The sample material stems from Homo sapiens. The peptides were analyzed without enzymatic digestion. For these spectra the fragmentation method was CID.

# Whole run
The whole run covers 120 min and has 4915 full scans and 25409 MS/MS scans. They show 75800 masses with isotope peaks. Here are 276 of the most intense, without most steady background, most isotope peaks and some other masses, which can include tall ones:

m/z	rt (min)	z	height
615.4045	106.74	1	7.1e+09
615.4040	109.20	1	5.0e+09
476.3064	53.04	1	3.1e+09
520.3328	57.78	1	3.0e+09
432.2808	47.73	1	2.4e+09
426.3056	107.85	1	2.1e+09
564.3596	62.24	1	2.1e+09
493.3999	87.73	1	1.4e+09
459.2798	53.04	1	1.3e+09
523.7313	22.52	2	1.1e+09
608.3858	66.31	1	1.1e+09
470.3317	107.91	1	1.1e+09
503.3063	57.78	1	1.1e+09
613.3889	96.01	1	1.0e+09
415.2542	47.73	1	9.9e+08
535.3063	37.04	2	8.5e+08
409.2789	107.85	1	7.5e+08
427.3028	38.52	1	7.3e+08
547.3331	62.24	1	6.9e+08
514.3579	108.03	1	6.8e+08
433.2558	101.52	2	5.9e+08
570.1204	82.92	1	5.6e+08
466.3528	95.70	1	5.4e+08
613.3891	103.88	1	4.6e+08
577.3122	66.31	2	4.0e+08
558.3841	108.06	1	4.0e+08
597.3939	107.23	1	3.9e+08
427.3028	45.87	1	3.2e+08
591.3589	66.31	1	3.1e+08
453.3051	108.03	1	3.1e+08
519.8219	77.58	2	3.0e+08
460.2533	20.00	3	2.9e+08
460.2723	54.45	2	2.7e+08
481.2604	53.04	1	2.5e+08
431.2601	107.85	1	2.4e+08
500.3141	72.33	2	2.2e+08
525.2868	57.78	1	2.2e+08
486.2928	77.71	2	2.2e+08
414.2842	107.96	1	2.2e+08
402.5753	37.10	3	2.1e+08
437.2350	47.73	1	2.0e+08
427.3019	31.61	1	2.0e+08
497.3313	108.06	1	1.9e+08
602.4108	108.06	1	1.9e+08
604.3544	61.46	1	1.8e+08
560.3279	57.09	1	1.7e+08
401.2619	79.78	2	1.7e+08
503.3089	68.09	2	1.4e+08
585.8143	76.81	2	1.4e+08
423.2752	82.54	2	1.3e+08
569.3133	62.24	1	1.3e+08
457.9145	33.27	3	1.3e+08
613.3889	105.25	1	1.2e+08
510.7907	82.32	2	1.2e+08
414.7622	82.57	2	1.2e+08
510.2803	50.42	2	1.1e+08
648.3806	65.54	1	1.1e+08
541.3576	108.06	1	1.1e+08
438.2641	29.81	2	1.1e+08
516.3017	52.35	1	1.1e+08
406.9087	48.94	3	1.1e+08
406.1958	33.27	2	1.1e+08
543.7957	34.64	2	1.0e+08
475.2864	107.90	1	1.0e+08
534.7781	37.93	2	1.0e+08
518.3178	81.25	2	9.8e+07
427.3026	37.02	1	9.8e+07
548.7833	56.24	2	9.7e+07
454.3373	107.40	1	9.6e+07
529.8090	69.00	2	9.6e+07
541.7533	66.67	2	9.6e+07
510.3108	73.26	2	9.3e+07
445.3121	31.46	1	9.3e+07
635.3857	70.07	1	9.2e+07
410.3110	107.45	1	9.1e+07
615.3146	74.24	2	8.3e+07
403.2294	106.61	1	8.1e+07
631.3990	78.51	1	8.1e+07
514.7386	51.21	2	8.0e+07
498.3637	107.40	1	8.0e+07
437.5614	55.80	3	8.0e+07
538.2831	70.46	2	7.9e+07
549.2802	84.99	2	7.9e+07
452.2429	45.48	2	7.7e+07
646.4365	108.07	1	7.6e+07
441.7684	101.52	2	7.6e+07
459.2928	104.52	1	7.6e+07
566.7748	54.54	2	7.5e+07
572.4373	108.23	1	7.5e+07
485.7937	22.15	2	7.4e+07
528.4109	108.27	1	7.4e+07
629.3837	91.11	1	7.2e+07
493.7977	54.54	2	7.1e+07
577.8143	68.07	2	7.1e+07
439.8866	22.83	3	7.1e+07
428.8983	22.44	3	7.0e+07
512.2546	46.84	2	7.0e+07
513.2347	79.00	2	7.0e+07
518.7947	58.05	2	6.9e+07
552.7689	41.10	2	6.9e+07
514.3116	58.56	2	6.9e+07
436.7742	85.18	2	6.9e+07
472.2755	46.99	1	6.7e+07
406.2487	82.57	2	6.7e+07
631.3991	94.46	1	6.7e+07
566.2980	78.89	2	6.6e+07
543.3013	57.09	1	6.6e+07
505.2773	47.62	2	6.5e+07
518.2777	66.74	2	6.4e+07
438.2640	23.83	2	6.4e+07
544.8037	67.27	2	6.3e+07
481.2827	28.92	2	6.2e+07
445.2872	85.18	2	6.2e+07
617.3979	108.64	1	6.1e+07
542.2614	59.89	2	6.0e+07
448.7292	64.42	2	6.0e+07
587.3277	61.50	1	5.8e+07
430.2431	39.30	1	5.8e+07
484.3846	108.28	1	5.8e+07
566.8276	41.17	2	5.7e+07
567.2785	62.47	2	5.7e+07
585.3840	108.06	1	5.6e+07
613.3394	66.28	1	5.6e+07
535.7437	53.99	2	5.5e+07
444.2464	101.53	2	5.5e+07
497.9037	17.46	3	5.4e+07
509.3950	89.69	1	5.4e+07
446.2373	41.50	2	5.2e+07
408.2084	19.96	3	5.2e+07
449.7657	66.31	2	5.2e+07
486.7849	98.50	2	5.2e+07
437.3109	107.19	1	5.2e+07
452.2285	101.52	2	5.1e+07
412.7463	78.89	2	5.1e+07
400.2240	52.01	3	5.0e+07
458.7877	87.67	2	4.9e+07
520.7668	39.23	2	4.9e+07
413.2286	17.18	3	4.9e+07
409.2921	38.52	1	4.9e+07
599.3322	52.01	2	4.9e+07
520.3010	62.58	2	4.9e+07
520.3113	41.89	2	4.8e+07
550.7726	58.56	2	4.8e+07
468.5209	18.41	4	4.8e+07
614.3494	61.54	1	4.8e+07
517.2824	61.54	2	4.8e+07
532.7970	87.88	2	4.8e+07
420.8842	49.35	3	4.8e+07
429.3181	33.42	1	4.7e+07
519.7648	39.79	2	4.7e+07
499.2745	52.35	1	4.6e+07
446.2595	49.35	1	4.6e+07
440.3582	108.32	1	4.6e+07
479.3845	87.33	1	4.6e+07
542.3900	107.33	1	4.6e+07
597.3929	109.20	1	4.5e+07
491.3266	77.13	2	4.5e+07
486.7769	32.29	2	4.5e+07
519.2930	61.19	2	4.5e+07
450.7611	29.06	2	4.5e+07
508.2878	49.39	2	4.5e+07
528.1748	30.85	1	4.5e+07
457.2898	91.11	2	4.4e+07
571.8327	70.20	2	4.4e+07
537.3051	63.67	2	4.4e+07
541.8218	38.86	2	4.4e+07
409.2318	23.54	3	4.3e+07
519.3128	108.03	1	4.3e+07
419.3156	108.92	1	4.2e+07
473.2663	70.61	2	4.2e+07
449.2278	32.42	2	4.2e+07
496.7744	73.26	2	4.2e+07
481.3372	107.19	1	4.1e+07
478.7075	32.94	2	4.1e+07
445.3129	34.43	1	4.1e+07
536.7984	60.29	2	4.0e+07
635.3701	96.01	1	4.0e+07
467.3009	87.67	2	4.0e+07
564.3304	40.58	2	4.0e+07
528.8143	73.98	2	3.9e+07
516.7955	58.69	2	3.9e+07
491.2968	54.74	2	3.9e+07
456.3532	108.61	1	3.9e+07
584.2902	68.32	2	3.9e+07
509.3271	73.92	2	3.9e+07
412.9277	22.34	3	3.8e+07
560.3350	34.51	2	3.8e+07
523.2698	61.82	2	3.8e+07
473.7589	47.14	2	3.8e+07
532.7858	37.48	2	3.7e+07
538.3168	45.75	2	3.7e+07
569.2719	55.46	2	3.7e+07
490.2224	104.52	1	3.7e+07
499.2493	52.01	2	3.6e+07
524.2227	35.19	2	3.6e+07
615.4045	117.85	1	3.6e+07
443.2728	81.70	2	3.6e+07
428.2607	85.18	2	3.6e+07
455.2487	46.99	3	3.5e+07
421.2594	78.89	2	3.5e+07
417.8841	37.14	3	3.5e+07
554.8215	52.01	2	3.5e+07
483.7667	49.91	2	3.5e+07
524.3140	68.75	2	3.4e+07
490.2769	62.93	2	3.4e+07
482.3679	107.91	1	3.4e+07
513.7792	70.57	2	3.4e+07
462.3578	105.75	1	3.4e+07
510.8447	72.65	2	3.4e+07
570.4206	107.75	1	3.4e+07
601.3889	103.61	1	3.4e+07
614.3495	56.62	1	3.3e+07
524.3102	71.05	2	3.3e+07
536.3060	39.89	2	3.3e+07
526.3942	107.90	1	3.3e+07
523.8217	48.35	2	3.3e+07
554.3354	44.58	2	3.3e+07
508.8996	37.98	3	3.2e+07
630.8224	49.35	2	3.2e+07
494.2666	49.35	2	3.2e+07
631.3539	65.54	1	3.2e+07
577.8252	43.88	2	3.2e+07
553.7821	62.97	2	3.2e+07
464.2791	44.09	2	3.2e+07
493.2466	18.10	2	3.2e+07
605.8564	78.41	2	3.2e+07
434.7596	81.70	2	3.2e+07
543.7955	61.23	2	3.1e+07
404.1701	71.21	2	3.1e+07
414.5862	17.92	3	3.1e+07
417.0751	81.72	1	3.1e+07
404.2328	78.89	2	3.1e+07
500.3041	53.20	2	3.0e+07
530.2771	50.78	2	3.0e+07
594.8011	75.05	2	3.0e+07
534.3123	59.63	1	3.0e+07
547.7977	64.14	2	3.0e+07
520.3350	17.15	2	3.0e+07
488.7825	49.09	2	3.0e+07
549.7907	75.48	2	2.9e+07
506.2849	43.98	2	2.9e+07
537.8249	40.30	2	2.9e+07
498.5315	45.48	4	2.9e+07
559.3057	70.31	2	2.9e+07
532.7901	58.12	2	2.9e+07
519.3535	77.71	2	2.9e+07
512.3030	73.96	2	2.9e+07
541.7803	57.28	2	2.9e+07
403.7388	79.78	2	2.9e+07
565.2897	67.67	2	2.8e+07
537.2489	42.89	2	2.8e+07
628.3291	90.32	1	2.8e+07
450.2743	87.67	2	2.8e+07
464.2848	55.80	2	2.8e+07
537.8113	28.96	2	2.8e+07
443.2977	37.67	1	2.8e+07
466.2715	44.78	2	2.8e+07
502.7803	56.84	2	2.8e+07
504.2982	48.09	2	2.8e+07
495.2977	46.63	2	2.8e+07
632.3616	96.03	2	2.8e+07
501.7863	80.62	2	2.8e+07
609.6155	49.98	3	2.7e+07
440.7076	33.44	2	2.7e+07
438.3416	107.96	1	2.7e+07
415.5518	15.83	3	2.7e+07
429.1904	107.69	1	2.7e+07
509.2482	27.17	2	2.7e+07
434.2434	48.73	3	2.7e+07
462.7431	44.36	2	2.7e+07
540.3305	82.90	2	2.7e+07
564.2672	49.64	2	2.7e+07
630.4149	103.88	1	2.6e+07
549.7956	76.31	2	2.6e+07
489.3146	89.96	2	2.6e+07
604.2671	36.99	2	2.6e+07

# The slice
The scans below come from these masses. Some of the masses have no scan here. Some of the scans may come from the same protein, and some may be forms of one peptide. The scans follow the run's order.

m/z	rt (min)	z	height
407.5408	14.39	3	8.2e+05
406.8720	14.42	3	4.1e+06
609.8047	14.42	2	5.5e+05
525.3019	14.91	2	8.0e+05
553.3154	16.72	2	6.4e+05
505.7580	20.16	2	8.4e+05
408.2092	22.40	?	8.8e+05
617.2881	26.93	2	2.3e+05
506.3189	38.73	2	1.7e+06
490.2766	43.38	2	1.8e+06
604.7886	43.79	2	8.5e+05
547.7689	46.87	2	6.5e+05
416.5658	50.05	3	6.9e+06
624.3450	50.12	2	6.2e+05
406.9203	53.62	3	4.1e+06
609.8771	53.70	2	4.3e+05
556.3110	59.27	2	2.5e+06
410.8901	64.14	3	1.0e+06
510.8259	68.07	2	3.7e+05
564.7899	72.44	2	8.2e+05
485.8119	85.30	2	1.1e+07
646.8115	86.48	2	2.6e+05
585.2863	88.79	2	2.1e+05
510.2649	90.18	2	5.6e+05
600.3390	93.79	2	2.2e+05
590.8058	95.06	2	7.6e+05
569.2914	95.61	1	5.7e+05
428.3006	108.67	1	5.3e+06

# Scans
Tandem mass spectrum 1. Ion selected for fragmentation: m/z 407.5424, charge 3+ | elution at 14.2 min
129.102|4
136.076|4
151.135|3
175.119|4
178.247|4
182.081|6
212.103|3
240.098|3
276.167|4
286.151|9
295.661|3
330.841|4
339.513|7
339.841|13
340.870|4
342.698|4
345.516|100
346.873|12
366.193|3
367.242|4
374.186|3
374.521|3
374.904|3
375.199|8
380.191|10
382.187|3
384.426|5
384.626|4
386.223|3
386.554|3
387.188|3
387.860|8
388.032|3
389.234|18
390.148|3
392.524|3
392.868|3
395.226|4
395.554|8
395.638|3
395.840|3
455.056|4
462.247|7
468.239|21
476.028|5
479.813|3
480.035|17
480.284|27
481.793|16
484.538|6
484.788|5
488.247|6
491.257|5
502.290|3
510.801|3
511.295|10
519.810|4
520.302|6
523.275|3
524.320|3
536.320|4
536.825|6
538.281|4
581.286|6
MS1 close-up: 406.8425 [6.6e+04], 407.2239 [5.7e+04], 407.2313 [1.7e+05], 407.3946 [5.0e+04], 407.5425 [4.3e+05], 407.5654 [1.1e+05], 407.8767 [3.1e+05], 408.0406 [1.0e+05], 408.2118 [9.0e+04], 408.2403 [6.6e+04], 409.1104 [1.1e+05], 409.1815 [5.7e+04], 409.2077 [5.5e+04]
Match: RESRTETRW
P(correct): 90%
Competing matches: none
Peak labels:
| m/z | ion |
|---|---|
| 286.151 | b2 |
| 380.191 | b6 2+ |
| 462.247 | y3 |
| 468.239 | y7 2+ |

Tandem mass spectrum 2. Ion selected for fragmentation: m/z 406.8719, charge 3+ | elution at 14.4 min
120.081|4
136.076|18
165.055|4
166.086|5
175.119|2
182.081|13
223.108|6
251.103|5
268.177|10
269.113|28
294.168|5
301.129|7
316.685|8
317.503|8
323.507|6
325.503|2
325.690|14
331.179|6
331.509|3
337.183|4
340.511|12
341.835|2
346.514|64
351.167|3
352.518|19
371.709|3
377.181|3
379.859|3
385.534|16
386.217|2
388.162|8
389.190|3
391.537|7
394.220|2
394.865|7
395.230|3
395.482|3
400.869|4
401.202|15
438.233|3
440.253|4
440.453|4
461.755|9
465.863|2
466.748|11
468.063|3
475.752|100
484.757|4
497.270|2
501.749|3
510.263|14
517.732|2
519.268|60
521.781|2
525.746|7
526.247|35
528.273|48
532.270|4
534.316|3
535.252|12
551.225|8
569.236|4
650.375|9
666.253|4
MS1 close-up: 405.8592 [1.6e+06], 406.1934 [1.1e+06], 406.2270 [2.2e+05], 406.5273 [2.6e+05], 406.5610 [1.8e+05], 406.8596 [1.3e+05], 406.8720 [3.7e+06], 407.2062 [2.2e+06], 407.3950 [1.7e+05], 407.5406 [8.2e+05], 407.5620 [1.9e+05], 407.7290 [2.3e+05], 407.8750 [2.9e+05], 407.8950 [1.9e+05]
Match: HRIKDYHSY
P(correct): 99%
Competing matches: none
Peak labels:
| m/z | ion |
|---|---|
| 136.076 | Y immonium |
| 182.081 | y1 |
| 251.103 | y2-H2O |
| 268.177 | b4 2+ |
| 269.113 | y2 |
| 294.168 | b2 |
| 301.129 | int YH |
| 316.685 | b5-H2O 2+ |
| 325.690 | b5 2+ |
| 388.162 | y3-H2O |
| 400.869 | precursor-H2O 3+ |
| 466.748 | b7-H2O 2+ |
| 475.752 | b7 2+ |
| 510.263 | b8-H2O 2+ |
| 519.268 | b8 2+ |
| 532.270 | y8-H2O 2+ |
| 551.225 | y4-H2O |
| 569.236 | y4 |
| 650.375 | b5 |
| 666.253 | y5-H2O |

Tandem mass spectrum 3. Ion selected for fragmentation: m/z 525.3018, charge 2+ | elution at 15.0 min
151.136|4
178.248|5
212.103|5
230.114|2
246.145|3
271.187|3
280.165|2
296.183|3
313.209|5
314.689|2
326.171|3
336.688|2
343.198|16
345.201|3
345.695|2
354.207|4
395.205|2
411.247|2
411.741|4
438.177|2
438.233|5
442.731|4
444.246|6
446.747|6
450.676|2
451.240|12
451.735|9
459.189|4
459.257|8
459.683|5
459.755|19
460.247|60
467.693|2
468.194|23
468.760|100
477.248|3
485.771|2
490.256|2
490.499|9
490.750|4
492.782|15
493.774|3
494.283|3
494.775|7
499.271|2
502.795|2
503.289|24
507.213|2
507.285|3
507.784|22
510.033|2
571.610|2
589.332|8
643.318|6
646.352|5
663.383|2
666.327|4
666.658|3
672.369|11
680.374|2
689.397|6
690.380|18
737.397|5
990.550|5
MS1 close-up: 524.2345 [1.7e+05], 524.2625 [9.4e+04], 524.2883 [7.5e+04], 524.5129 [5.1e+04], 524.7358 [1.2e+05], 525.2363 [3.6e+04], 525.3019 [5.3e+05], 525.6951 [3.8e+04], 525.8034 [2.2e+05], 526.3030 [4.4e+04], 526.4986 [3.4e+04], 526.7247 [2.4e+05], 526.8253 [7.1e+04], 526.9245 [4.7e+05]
Match: RRGHVTPNL
P(correct): 99%
Competing matches: none
Peak labels:
| m/z | ion |
|---|---|
| 246.145 | y2 |
| 296.183 | b2-NH3 |
| 313.209 | b2 |
| 326.171 | y3-NH3 |
| 343.198 | y3 |
| 345.201 | b6-H2O 2+ |
| 345.695 | b6-NH3 2+ |
| 354.207 | b6 2+ |
| 395.205 | int GHVT |
| 444.246 | y4 |
| 451.240 | b8-NH3 2+ |
| 459.755 | b8 2+ |
| 507.285 | b4 |
| 589.332 | b5-NH3 |
| 680.374 | y6 |
| 689.397 | b6-H2O |
| 690.380 | b6-NH3 |
| 737.397 | y7 |

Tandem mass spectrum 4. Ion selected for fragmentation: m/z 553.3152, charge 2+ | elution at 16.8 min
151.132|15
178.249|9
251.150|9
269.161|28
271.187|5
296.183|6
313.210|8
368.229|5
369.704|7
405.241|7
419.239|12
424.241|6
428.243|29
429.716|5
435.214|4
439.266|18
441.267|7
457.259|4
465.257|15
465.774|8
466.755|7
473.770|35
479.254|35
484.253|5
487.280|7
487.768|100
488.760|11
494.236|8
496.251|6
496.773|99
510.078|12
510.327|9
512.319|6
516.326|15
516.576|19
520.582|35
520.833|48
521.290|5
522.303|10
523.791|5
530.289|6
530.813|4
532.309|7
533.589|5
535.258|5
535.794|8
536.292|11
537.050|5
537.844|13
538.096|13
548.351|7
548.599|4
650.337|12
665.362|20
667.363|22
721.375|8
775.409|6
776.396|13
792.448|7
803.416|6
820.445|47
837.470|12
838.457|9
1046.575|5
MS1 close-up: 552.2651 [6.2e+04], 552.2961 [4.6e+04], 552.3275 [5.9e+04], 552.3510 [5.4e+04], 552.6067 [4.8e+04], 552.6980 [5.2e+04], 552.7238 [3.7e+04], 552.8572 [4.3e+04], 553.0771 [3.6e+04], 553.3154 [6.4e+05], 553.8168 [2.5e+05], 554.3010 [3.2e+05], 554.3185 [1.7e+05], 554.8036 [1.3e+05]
Match: RRQPEAVHL
P(correct): 99%
Competing matches: none
Peak labels:
| m/z | ion |
|---|---|
| 251.150 | y2-H2O |
| 269.161 | y2 |
| 296.183 | b2-NH3 |
| 313.210 | b2 |
| 368.229 | y3 |
| 369.704 | b6 2+ |
| 419.239 | b7 2+ |
| 424.241 | b3-NH3 |
| 439.266 | y4 |
| 441.267 | b3 |
| 466.755 | y8-NH3 2+ |
| 479.254 | b8-NH3 2+ |
| 487.768 | b8 2+ |
| 521.290 | b4-NH3 |
| 650.337 | b5-NH3 |
| 665.362 | y6 |
| 667.363 | b5 |
| 721.375 | b6-NH3 |
| 775.409 | y7-H2O |
| 776.396 | y7-NH3 |
| 820.445 | b7-NH3 |
| 837.470 | b7 |

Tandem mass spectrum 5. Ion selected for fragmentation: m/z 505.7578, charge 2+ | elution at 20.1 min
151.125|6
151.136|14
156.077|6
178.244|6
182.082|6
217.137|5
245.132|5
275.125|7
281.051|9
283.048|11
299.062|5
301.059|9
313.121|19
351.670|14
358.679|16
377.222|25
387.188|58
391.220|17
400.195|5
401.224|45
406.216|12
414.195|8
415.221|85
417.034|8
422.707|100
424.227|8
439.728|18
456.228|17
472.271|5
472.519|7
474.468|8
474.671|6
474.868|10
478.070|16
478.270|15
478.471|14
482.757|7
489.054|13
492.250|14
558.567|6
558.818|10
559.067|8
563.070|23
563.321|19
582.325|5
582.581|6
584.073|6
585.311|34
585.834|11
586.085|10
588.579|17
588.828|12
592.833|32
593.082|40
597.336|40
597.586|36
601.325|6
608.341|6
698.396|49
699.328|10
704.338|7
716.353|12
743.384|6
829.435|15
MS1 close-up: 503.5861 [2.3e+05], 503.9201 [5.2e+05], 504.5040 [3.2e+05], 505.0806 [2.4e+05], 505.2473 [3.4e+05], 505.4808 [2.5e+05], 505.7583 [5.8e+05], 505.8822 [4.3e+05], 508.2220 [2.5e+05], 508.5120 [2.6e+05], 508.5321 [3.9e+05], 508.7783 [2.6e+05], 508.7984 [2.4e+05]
Match: GRKGADIMY
P(correct): 90%
Competing matches: none
Peak labels:
| m/z | ion |
|---|---|
| 182.082 | y1 |
| 313.121 | y2 |
| 406.216 | b8-H2O 2+ |
| 415.221 | b8 2+ |
| 585.311 | b6 |
| 698.396 | b7 |
| 829.435 | b8 |

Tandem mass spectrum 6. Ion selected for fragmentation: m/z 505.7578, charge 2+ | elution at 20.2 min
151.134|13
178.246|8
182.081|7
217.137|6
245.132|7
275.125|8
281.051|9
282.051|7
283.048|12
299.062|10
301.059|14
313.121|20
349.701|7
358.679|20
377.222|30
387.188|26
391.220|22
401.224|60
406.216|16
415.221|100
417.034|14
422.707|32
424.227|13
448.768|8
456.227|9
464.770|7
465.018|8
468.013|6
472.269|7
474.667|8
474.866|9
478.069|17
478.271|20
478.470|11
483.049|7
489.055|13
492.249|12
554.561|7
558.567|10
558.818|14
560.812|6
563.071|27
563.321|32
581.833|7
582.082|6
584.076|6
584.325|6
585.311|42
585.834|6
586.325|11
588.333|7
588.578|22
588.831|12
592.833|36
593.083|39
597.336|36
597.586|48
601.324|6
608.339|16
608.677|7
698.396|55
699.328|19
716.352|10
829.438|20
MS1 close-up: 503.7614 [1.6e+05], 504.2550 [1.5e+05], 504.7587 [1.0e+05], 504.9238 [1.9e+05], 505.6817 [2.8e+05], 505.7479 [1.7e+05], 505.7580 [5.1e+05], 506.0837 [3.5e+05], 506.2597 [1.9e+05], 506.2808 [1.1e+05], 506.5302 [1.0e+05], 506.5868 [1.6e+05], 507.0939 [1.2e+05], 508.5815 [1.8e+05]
Same precursor as scan 5 and at about the same time. Recurring here: that scan's b6, b7, b8, b8 2+, y1 and y2.
Match: GRKGADIMY
P(correct): 90%
Competing matches: none
Peak labels:
| m/z | ion |
|---|---|
| 182.081 | y1 |
| 313.121 | y2 |
| 349.701 | b7 2+ |
| 406.216 | b8-H2O 2+ |
| 415.221 | b8 2+ |
| 585.311 | b6 |
| 698.396 | b7 |
| 829.438 | b8 |

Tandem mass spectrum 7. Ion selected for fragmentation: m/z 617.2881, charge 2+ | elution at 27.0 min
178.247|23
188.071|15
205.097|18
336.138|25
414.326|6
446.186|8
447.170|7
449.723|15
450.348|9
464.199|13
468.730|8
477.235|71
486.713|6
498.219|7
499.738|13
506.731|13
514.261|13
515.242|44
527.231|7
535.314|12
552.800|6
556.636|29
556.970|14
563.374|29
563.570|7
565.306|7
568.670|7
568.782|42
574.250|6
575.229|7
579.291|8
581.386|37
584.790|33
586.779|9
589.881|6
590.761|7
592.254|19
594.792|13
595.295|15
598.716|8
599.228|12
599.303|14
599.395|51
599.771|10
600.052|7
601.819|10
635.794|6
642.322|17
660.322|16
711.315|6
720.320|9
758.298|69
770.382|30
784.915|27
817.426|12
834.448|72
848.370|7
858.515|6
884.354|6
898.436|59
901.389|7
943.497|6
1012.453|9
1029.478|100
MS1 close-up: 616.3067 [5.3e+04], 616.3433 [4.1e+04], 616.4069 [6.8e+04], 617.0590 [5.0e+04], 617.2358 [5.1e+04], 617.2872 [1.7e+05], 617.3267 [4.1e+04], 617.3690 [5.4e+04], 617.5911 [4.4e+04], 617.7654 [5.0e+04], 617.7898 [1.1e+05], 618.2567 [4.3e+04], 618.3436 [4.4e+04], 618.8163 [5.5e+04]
Match: KEQQQQQMW
P(correct): 99%
Competing matches: none
Peak labels:
| m/z | ion |
|---|---|
| 205.097 | y1 |
| 336.138 | y2 |
| 446.186 | y3-H2O |
| 447.170 | y3-NH3 |
| 449.723 | b7 2+ |
| 464.199 | y3 |
| 506.731 | b8-NH3 2+ |
| 514.261 | b4 |
| 515.242 | b8 2+ |
| 575.229 | y4-NH3 |
| 592.254 | y4 |
| 642.322 | b5 |
| 720.320 | y5 |
| 770.382 | b6 |
| 848.370 | y6 |
| 898.436 | b7 |
| 1012.453 | b8-NH3 |
| 1029.478 | b8 |

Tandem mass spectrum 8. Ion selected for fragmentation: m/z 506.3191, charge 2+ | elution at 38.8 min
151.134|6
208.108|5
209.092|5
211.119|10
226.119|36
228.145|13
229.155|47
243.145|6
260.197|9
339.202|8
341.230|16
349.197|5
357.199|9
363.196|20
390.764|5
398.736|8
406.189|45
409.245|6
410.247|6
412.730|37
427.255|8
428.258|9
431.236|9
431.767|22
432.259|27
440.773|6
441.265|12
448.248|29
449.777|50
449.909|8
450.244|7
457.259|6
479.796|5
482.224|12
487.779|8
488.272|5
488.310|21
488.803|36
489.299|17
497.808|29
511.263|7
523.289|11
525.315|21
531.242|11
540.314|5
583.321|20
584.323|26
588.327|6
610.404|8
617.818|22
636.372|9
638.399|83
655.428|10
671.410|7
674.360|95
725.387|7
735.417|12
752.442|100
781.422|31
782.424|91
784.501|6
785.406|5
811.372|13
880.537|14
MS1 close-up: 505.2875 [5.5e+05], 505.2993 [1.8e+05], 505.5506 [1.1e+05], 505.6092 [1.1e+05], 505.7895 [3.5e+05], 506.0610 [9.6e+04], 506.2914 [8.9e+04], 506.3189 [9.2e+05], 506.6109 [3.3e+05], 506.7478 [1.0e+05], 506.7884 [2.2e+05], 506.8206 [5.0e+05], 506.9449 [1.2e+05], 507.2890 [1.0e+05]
Match: ARLPSLNKL
P(correct): 99%
Competing matches: none
Peak labels:
| m/z | ion |
|---|---|
| 211.119 | b2-NH3 |
| 228.145 | b2 |
| 260.197 | y2 |
| 341.230 | b3 |
| 431.767 | b8-H2O 2+ |
| 432.259 | b8-NH3 2+ |
| 440.773 | b8 2+ |
| 497.808 | precursor-NH3 2+ |
| 525.315 | b5 |
| 540.314 | int PSLNK |
| 610.404 | a6 |
| 638.399 | b6 |
| 671.410 | y6 |
| 735.417 | b7-NH3 |
| 752.442 | b7 |
| 784.501 | y7 |
| 880.537 | b8 |

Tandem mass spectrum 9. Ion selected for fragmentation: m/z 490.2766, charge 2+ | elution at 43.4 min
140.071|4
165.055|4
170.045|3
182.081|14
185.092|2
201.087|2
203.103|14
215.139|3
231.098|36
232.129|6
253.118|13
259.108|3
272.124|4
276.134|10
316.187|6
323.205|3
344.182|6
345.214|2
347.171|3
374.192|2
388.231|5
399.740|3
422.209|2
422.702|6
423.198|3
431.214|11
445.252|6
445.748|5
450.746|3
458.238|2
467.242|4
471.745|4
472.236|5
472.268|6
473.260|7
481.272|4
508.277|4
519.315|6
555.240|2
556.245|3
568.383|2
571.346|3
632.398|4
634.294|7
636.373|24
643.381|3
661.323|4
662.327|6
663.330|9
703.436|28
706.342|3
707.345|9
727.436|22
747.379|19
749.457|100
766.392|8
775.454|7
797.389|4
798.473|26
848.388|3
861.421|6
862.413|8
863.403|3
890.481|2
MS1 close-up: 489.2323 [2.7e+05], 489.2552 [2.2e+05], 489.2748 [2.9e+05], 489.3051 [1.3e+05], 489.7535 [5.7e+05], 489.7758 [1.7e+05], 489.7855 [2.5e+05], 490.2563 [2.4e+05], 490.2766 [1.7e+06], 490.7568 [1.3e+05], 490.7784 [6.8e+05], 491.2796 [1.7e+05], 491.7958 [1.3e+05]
Match: TEIKVGVAY
P(correct): 99%
Competing matches: none
Peak labels:
| m/z | ion |
|---|---|
| 182.081 | y1 |
| 203.103 | a2 |
| 231.098 | b2 |
| 253.118 | y2 |
| 316.187 | a3 |
| 344.182 | b3 |
| 399.740 | b8 2+ |
| 481.272 | precursor-H2O 2+ |
| 508.277 | y5 |
| 571.346 | b5 |
| 636.373 | y6 |
| 727.436 | b7 |
| 749.457 | y7 |
| 798.473 | b8 |

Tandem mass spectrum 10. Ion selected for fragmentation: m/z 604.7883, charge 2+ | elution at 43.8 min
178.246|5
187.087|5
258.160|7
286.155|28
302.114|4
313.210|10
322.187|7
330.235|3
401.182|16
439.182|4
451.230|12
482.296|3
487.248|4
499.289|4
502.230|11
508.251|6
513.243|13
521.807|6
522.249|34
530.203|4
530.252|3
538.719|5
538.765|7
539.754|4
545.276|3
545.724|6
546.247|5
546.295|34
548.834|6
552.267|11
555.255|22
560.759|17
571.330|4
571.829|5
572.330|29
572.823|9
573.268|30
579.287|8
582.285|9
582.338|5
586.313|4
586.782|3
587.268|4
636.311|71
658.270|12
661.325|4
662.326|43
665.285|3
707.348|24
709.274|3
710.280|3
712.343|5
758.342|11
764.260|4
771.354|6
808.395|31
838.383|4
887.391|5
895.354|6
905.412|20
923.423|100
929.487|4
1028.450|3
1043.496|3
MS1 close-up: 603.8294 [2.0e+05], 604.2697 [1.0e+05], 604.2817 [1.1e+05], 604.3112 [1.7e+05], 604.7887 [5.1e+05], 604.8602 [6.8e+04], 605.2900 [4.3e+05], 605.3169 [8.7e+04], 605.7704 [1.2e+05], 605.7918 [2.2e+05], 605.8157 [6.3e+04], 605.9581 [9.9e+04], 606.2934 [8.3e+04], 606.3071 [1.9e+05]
Match: VWDTAGQERF
P(correct): 99%
Competing matches: none
Peak labels:
| m/z | ion |
|---|---|
| 258.160 | a2 |
| 286.155 | b2 |
| 302.114 | int WD |
| 322.187 | y2 |
| 401.182 | b3 |
| 451.230 | y3 |
| 502.230 | b4 |
| 513.243 | b9-H2O 2+ |
| 522.249 | b9 2+ |
| 546.247 | y9-H2O 2+ |
| 555.255 | y9 2+ |
| 573.268 | b5 |
| 579.287 | y4 |
| 636.311 | y5 |
| 707.348 | y6 |
| 758.342 | b7 |
| 808.395 | y7 |
| 887.391 | b8 |
| 905.412 | y8-H2O |
| 923.423 | y8 |
| 1043.496 | b9 |

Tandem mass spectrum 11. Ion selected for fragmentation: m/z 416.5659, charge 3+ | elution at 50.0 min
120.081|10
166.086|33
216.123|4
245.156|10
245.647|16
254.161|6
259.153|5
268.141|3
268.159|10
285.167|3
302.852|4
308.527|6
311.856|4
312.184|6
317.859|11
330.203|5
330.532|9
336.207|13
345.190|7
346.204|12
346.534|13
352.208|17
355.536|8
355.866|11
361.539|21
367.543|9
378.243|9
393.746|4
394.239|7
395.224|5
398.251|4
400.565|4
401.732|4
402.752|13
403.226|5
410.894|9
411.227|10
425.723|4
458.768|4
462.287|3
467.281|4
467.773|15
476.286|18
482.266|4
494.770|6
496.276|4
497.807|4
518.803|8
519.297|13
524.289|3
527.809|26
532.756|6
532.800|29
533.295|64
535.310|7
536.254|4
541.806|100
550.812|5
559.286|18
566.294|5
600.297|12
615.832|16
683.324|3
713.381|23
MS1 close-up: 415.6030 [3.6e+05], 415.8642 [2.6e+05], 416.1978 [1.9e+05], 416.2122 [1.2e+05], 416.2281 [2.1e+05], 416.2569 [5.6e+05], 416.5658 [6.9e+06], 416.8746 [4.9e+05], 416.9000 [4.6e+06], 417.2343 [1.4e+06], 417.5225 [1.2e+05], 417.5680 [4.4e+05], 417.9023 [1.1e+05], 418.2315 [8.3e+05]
Match: QRIHLRFMF
P(correct): 99%
Competing matches: none
Peak labels:
| m/z | ion |
|---|---|
| 120.081 | F immonium |
| 166.086 | y1 |
| 259.153 | b4-H2O 2+ |
| 268.141 | b2-NH3 |
| 268.159 | b4 2+ |
| 285.167 | b2 |
| 393.746 | b6-H2O 2+ |
| 394.239 | b6-NH3 2+ |
| 398.251 | b3 |
| 402.752 | b6 2+ |
| 410.894 | precursor-NH3 3+ |
| 411.227 | precursor-NH3 3+ isotope |
| 425.723 | y6 2+ |
| 467.281 | b7-H2O 2+ |
| 467.773 | b7-NH3 2+ |
| 476.286 | b7 2+ |
| 482.266 | y7 2+ |
| 532.800 | b8-H2O 2+ |
| 533.295 | b8-NH3 2+ |
| 535.310 | b4 |
| 541.806 | b8 2+ |
| 600.297 | y4 |
| 713.381 | y5 |

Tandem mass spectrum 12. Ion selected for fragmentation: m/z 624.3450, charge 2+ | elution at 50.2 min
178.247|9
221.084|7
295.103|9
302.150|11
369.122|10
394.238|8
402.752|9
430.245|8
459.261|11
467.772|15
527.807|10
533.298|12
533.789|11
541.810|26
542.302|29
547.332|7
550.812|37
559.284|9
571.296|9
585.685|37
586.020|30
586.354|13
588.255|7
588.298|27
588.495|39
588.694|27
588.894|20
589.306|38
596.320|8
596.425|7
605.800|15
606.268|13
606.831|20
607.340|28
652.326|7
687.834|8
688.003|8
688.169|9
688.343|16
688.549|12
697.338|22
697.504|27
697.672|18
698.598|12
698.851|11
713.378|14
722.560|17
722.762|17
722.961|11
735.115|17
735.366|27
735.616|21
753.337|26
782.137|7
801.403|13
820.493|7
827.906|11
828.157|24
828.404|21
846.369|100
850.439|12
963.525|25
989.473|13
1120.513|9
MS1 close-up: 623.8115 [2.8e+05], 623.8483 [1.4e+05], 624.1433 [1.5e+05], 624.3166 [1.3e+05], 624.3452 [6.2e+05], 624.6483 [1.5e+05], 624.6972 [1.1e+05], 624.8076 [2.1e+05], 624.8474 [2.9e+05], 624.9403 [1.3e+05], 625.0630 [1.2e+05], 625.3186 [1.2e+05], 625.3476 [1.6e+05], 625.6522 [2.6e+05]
Same neutral mass as scan 11, in a different charge state and at about the same time. The peaks in common include scan 11's b6 2+, b8 2+ and y5.
Match: QRIHLRFMF
P(correct): 90%
Competing matches: none
Peak labels:
| m/z | ion |
|---|---|
| 394.238 | b6-NH3 2+ |
| 402.752 | b6 2+ |
| 467.772 | b7-NH3 2+ |
| 533.298 | b8-NH3 2+ |
| 541.810 | b8 2+ |
| 713.378 | y5 |
| 850.439 | y6 |
| 963.525 | y7 |

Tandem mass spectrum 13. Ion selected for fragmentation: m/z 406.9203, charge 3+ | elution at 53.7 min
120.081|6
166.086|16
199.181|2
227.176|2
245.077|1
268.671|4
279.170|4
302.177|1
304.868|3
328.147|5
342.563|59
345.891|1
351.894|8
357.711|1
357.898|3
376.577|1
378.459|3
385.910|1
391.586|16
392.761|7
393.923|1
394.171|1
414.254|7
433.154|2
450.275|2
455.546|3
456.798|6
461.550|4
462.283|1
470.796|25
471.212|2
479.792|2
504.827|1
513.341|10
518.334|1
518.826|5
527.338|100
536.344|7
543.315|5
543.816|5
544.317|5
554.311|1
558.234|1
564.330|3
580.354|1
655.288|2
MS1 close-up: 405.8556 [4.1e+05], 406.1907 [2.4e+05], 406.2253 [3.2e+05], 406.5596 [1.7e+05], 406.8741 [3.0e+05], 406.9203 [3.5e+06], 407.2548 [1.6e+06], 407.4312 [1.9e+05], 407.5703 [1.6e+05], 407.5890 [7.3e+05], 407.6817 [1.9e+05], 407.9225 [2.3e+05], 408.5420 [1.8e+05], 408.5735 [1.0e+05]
Match: RRSWKILLF
P(correct): 99%
Competing matches: none
Peak labels:
| m/z | ion |
|---|---|
| 120.081 | F immonium |
| 166.086 | y1 |
| 199.181 | int IL-CO |
| 227.176 | int IL |
| 279.170 | y2 |
| 357.711 | b5 2+ |
| 414.254 | b6 2+ |
| 462.283 | b7-NH3 2+ |
| 470.796 | b7 2+ |
| 518.334 | b8-H2O 2+ |
| 518.826 | b8-NH3 2+ |
| 527.338 | b8 2+ |

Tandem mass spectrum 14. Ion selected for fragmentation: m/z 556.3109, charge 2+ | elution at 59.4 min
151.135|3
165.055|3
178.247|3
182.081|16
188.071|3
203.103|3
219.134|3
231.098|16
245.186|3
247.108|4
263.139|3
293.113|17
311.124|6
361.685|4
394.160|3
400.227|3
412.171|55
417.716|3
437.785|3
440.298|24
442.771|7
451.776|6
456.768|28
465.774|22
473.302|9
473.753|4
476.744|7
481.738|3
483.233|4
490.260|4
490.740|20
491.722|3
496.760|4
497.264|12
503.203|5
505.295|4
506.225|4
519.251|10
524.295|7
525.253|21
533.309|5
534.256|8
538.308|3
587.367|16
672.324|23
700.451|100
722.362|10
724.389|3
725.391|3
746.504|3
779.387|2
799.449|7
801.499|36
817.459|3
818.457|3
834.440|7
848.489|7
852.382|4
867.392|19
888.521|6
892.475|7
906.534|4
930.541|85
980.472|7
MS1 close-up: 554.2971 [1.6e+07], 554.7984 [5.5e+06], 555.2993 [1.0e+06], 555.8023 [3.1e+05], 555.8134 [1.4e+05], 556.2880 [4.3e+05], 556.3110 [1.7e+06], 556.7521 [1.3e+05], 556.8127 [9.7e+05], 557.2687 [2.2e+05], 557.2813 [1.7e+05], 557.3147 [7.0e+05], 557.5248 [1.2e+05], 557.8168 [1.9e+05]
Match: ARVIFITEY
P(correct): 99%
Competing matches: none
Peak labels:
| m/z | ion |
|---|---|
| 182.081 | y1 |
| 203.103 | int TE-CO |
| 231.098 | int TE |
| 293.113 | y2-H2O |
| 311.124 | y2 |
| 394.160 | y3-H2O |
| 412.171 | y3 |
| 440.298 | b4 |
| 456.768 | b8-H2O 2+ |
| 465.774 | b8 2+ |
| 525.253 | y4 |
| 587.367 | b5 |
| 672.324 | y5 |
| 700.451 | b6 |
| 801.499 | b7 |
| 930.541 | b8 |

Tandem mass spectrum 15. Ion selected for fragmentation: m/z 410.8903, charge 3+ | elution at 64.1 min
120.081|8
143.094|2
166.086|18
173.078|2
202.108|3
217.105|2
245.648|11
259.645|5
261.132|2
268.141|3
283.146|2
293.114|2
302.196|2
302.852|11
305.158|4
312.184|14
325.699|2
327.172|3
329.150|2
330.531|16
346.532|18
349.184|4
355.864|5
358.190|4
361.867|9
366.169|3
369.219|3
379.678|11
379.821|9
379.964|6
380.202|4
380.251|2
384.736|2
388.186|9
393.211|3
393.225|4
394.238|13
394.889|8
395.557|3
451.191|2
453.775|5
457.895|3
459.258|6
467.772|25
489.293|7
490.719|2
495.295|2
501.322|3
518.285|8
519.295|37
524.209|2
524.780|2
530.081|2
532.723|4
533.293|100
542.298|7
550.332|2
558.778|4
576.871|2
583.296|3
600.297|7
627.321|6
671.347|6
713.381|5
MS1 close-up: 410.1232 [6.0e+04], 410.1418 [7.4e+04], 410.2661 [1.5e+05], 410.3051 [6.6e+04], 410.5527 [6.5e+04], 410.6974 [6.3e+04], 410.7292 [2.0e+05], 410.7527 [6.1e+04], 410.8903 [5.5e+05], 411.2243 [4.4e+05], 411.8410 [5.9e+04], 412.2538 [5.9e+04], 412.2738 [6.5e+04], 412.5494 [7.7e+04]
Relative to scan 12, the neutral mass is about 17.03 Da lighter. The peaks in common include scan 12's y5. Shifted by that mass, divided by the ion's charge: scan 12's b6 2+ to 394.238, b8 2+ to 533.293.
Match: (-17.03)-QRIHLRFMF
P(correct): 99%
Competing matches: none
Peak labels:
| m/z | ion |
|---|---|
| 120.081 | F immonium |
| 166.086 | y1 |
| 259.645 | b4 2+ |
| 268.141 | b2 |
| 394.238 | b6 2+ |
| 459.258 | b7-NH3 2+ |
| 467.772 | b7 2+ |
| 518.285 | b4 |
| 524.780 | b8-NH3 2+ |
| 533.293 | b8 2+ |
| 600.297 | y4 |
| 713.381 | y5 |

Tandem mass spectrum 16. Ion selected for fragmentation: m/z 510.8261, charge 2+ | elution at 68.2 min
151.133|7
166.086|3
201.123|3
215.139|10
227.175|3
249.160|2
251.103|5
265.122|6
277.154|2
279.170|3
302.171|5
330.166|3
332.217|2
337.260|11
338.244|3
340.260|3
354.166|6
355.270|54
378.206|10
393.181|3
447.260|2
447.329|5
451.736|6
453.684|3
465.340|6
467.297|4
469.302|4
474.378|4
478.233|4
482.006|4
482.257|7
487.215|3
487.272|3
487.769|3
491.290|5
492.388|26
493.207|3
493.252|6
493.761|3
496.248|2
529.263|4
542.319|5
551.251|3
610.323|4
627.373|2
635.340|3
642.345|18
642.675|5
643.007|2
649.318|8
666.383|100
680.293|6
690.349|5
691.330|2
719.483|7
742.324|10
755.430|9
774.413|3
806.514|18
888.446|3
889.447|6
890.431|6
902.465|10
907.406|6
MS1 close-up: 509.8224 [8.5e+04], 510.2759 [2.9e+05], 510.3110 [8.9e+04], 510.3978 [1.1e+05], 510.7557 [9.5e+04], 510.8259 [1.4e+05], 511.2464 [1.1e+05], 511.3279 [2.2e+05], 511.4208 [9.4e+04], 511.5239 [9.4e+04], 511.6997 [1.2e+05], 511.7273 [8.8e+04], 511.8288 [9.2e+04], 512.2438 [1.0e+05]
Match: KLIPGPLSPV
P(correct): 90%
Competing matches: none
Peak labels:
| m/z | ion |
|---|---|
| 201.123 | int LS |
| 215.139 | y2 |
| 227.175 | int LI |
| 302.171 | y3 |
| 337.260 | b3-H2O |
| 338.244 | b3-NH3 |
| 355.270 | b3 |
| 666.383 | y7 |
| 719.483 | b7 |
| 806.514 | b8 |
Probable second peptide in the scan: ALSEQILM(+15.99)V, 2+, precursor 510.28. Ions: y2 265.122, y3 378.206, y4 491.290, b5 529.263, b6 642.345, b7 755.430, b8 902.465

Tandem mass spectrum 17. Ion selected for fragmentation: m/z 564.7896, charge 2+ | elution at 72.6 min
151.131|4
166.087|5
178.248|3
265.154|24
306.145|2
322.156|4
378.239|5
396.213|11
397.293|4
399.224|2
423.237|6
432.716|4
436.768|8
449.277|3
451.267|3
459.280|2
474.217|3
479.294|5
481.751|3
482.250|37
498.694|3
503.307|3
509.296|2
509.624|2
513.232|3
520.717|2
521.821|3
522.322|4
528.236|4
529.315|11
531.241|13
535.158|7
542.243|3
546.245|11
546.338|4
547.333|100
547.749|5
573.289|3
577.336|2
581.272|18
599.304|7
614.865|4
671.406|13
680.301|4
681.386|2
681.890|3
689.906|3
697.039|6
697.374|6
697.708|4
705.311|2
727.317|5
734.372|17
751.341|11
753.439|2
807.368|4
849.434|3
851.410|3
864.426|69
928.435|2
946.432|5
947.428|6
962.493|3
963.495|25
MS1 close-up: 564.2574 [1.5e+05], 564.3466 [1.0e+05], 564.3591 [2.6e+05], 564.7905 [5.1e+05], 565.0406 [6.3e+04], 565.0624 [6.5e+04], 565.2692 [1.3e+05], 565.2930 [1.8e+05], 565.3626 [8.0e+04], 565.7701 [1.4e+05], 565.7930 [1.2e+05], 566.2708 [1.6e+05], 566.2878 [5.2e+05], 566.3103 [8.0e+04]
Match: YYPQQAIVF
P(correct): 99%
Competing matches: none
Peak labels:
| m/z | ion |
|---|---|
| 166.087 | y1 |
| 265.154 | y2 |
| 378.239 | y3 |
| 449.277 | y4 |
| 577.336 | y5 |
| 680.301 | b5 |
| 751.341 | b6 |
| 864.426 | b7 |
| 963.495 | b8 |

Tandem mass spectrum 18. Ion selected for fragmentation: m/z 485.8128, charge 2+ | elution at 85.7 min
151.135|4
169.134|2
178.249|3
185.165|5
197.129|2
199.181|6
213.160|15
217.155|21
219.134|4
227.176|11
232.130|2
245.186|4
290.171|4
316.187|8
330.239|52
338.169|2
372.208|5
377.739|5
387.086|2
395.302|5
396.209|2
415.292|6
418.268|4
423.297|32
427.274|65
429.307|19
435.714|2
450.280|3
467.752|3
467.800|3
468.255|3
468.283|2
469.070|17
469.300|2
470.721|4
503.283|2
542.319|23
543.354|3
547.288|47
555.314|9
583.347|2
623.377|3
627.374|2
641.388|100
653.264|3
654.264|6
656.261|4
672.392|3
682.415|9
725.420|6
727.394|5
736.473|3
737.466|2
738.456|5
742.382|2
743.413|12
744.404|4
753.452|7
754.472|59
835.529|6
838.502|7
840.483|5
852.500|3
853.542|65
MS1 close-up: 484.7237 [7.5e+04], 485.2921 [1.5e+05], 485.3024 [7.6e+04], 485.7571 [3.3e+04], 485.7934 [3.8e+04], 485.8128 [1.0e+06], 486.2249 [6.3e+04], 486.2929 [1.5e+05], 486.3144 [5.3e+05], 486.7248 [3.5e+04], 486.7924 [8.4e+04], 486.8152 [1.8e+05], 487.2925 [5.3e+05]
Match: ILTDVVIVV
P(correct): 99%
Competing matches: none
Peak labels:
| m/z | ion |
|---|---|
| 185.165 | int VI-CO |
| 199.181 | a2 |
| 213.160 | int VI |
| 217.155 | y2 |
| 227.176 | b2 |
| 330.239 | y3 |
| 429.307 | y4 |
| 542.319 | b5 |
| 623.377 | b6-H2O |
| 641.388 | b6 |
| 754.472 | b7 |
| 835.529 | b8-H2O |
| 853.542 | b8 |
Probable second peptide in the scan: ILPVPAFNV, 2+, precursor 485.29. Ions: y2 232.130, b4 423.297, y5 547.288, b7 738.456, y7 743.413, b8 852.500

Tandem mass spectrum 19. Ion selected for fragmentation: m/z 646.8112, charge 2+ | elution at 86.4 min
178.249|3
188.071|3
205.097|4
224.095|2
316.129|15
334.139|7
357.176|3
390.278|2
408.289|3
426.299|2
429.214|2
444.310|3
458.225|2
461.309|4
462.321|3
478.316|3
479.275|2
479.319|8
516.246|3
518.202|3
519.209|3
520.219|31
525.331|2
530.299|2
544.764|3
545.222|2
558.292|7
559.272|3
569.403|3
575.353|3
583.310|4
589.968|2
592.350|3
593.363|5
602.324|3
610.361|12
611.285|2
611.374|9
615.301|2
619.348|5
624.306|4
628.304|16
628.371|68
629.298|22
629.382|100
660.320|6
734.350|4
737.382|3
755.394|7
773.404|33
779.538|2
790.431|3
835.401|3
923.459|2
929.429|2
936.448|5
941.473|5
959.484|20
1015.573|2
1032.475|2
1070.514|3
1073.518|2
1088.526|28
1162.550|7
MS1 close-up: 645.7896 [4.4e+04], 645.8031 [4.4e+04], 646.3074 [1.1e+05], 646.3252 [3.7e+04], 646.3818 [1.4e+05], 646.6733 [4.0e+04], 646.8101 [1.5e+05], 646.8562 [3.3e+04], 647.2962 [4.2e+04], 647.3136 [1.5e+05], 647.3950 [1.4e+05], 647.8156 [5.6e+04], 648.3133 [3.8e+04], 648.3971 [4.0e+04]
Match: QEVTTTLWEW
P(correct): 99%
Competing matches: none
Peak labels:
| m/z | ion |
|---|---|
| 205.097 | y1 |
| 316.129 | y2-H2O |
| 334.139 | y2 |
| 357.176 | b3 |
| 429.214 | int LWE |
| 458.225 | b4 |
| 520.219 | y3 |
| 559.272 | b5 |
| 660.320 | b6 |
| 734.350 | y5 |
| 755.394 | b7-H2O |
| 773.404 | b7 |
| 835.401 | y6 |
| 936.448 | y7 |
| 941.473 | b8-H2O |
| 959.484 | b8 |
| 1070.514 | b9-H2O |
| 1088.526 | b9 |

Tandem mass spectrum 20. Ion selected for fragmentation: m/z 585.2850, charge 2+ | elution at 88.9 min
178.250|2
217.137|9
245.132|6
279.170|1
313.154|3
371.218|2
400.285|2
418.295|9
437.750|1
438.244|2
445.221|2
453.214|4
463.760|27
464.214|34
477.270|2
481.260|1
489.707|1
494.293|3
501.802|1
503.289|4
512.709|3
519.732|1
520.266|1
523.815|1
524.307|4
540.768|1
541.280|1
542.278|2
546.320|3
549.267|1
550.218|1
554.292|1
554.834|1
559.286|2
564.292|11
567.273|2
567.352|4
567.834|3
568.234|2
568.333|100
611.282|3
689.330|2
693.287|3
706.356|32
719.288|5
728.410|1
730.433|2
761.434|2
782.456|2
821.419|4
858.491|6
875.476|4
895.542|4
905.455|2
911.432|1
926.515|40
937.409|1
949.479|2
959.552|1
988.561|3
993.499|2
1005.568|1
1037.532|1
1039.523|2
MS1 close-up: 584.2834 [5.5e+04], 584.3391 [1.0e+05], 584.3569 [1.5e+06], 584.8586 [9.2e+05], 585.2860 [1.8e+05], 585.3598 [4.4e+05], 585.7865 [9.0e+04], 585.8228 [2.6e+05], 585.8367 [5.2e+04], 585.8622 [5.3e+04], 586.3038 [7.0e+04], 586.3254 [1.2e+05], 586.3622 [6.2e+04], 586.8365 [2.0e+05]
Match: NFSPLFPSNF
P(correct): 90%
Competing matches: none
Peak labels:
| m/z | ion |
|---|---|
| 464.214 | y4 |
| 541.280 | b5-H2O |
| 559.286 | b5 |
| 611.282 | y5 |
| 689.330 | b6-NH3 |
| 706.356 | b6 |
| 821.419 | y7 |

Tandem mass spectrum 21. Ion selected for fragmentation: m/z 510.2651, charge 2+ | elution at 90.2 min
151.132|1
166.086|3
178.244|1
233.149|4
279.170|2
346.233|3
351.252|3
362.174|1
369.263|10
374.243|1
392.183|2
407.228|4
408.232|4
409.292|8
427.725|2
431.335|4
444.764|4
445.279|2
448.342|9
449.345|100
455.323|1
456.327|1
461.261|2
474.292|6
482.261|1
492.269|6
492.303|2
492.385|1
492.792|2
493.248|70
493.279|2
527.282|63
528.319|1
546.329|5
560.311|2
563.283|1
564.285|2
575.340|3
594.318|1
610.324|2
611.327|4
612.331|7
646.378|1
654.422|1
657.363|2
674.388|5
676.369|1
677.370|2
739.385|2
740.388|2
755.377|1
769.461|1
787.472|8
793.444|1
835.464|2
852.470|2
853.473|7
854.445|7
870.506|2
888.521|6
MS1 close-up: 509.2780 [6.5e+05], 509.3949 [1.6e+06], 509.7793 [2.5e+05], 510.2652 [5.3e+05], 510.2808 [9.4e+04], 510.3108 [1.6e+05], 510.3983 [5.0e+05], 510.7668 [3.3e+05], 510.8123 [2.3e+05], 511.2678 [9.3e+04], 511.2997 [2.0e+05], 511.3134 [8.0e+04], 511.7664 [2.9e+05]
Match: NEIGIPMVF
P(correct): 90%
Competing matches: none
Peak labels:
| m/z | ion |
|---|---|
| 166.086 | y1 |
| 493.248 | y4 |
| 527.282 | b5 |
| 755.377 | b7 |
| 854.445 | b8 |

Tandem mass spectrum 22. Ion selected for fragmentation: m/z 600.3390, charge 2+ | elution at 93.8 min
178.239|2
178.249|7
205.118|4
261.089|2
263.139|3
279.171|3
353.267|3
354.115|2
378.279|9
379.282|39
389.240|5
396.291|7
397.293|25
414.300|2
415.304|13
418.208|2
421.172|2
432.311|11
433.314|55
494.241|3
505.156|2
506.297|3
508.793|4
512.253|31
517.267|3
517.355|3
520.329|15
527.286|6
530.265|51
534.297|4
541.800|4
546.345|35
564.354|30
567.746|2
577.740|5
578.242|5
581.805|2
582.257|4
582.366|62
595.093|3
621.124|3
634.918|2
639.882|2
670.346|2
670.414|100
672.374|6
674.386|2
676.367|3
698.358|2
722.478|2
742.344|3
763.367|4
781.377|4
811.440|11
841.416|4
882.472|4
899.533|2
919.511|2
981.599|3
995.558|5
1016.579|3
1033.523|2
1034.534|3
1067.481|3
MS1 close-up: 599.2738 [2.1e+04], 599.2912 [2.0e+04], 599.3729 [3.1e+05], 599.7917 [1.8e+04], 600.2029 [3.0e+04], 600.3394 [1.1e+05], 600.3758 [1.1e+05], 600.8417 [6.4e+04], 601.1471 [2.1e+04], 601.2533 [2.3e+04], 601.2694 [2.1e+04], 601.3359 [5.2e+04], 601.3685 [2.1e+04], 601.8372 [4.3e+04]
Match: SMPTIPALALSV
P(correct): 99%
Competing matches: none
Peak labels:
| m/z | ion |
|---|---|
| 205.118 | y2 |
| 389.240 | y4 |
| 512.253 | b5-H2O |
| 530.265 | b5 |
| 670.414 | y7 |
| 698.358 | b7 |
| 811.440 | b8 |
| 882.472 | b9 |
| 981.599 | y10 |
| 995.558 | b10 |

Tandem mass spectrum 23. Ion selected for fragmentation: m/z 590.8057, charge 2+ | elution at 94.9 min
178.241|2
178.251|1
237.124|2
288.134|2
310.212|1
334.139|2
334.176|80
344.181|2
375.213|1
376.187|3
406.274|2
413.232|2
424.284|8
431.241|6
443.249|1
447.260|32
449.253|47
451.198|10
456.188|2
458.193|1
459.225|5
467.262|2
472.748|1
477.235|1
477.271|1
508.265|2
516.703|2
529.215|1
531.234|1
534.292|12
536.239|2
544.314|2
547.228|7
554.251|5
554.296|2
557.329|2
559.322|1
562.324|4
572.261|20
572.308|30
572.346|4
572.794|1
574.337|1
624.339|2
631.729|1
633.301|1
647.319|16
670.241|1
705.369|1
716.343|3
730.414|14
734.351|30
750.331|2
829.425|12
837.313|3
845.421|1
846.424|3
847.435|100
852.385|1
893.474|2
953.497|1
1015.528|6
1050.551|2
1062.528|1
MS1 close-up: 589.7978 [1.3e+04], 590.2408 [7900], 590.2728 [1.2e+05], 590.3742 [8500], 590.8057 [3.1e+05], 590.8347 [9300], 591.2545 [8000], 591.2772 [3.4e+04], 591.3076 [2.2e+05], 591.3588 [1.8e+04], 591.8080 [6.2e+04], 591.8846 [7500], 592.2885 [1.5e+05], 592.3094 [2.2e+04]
Match: TWYPVSIPAF
P(correct): 99%
Competing matches: none
Peak labels:
| m/z | ion |
|---|---|
| 237.124 | y2 |
| 288.134 | b2 |
| 334.176 | y3 |
| 447.260 | y4 |
| 451.198 | b3 |
| 534.292 | y5 |
| 647.319 | b5 |
| 716.343 | b6-H2O |
| 730.414 | y7 |
| 734.351 | b6 |
| 829.425 | b7-H2O |
| 847.435 | b7 |
| 893.474 | y8 |
| 1015.528 | b9 |

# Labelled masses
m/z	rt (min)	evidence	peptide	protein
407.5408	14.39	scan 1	RESRTETRW	PRRC2A
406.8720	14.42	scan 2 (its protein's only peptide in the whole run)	HRIKDYHSY	SUPT7L (rests on one peptide)
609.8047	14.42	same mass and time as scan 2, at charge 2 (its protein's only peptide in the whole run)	HRIKDYHSY	SUPT7L (rests on one peptide)
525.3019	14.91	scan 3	RRGHVTPNL	GRAMD1A
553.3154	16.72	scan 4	RRQPEAVHL	NUP205
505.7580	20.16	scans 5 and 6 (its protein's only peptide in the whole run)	GRKGADIMY	SLC25A6 (or a close relative) (rests on one peptide)
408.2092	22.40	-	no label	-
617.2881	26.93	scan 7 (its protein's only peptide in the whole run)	KEQQQQQMW	EAF2 (rests on one peptide)
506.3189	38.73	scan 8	ARLPSLNKL	ANP32E
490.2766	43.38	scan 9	TEIKVGVAY	ADSS2
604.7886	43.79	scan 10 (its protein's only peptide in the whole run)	VWDTAGQERF	RAB33A (or a close relative) (rests on one peptide)
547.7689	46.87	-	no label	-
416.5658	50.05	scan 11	QRIHLRFMF	DOCK2
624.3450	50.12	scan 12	QRIHLRFMF	DOCK2
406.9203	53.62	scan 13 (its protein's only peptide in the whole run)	RRSWKILLF	SLC30A6 (rests on one peptide)
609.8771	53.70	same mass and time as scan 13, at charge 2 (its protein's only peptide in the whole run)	RRSWKILLF	SLC30A6 (rests on one peptide)
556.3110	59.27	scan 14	ARVIFITEY	NRBP1 (or a close relative)
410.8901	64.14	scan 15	(-17.03)-QRIHLRFMF	DOCK2
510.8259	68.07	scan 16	KLIPGPLSPV	PRRC2A
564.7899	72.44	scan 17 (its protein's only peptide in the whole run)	YYPQQAIVF	APOO (rests on one peptide)
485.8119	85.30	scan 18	ILTDVVIVV	BCL6
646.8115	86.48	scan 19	QEVTTTLWEW	DOCK2
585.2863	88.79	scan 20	NFSPLFPSNF	PCM1
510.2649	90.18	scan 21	NEIGIPMVF	POLR1A
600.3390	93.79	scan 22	SMPTIPALALSV	DOCK2
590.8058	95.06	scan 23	TWYPVSIPAF	BMS1
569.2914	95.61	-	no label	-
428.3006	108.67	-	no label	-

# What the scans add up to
- Scans 1 and 16: 2 peptides of Protein PRRC2A (PRRC2A, P48634). These scans cover residues 918-926 and 1212-1221 of its 2157 residues.
- Scans 11, 12, 15, 19 and 22: 3 peptides of Dedicator of cytokinesis protein 2 (DOCK2, Q92608). These scans cover residues 89-98, 503-511 and 1757-1768 of its 1830 residues.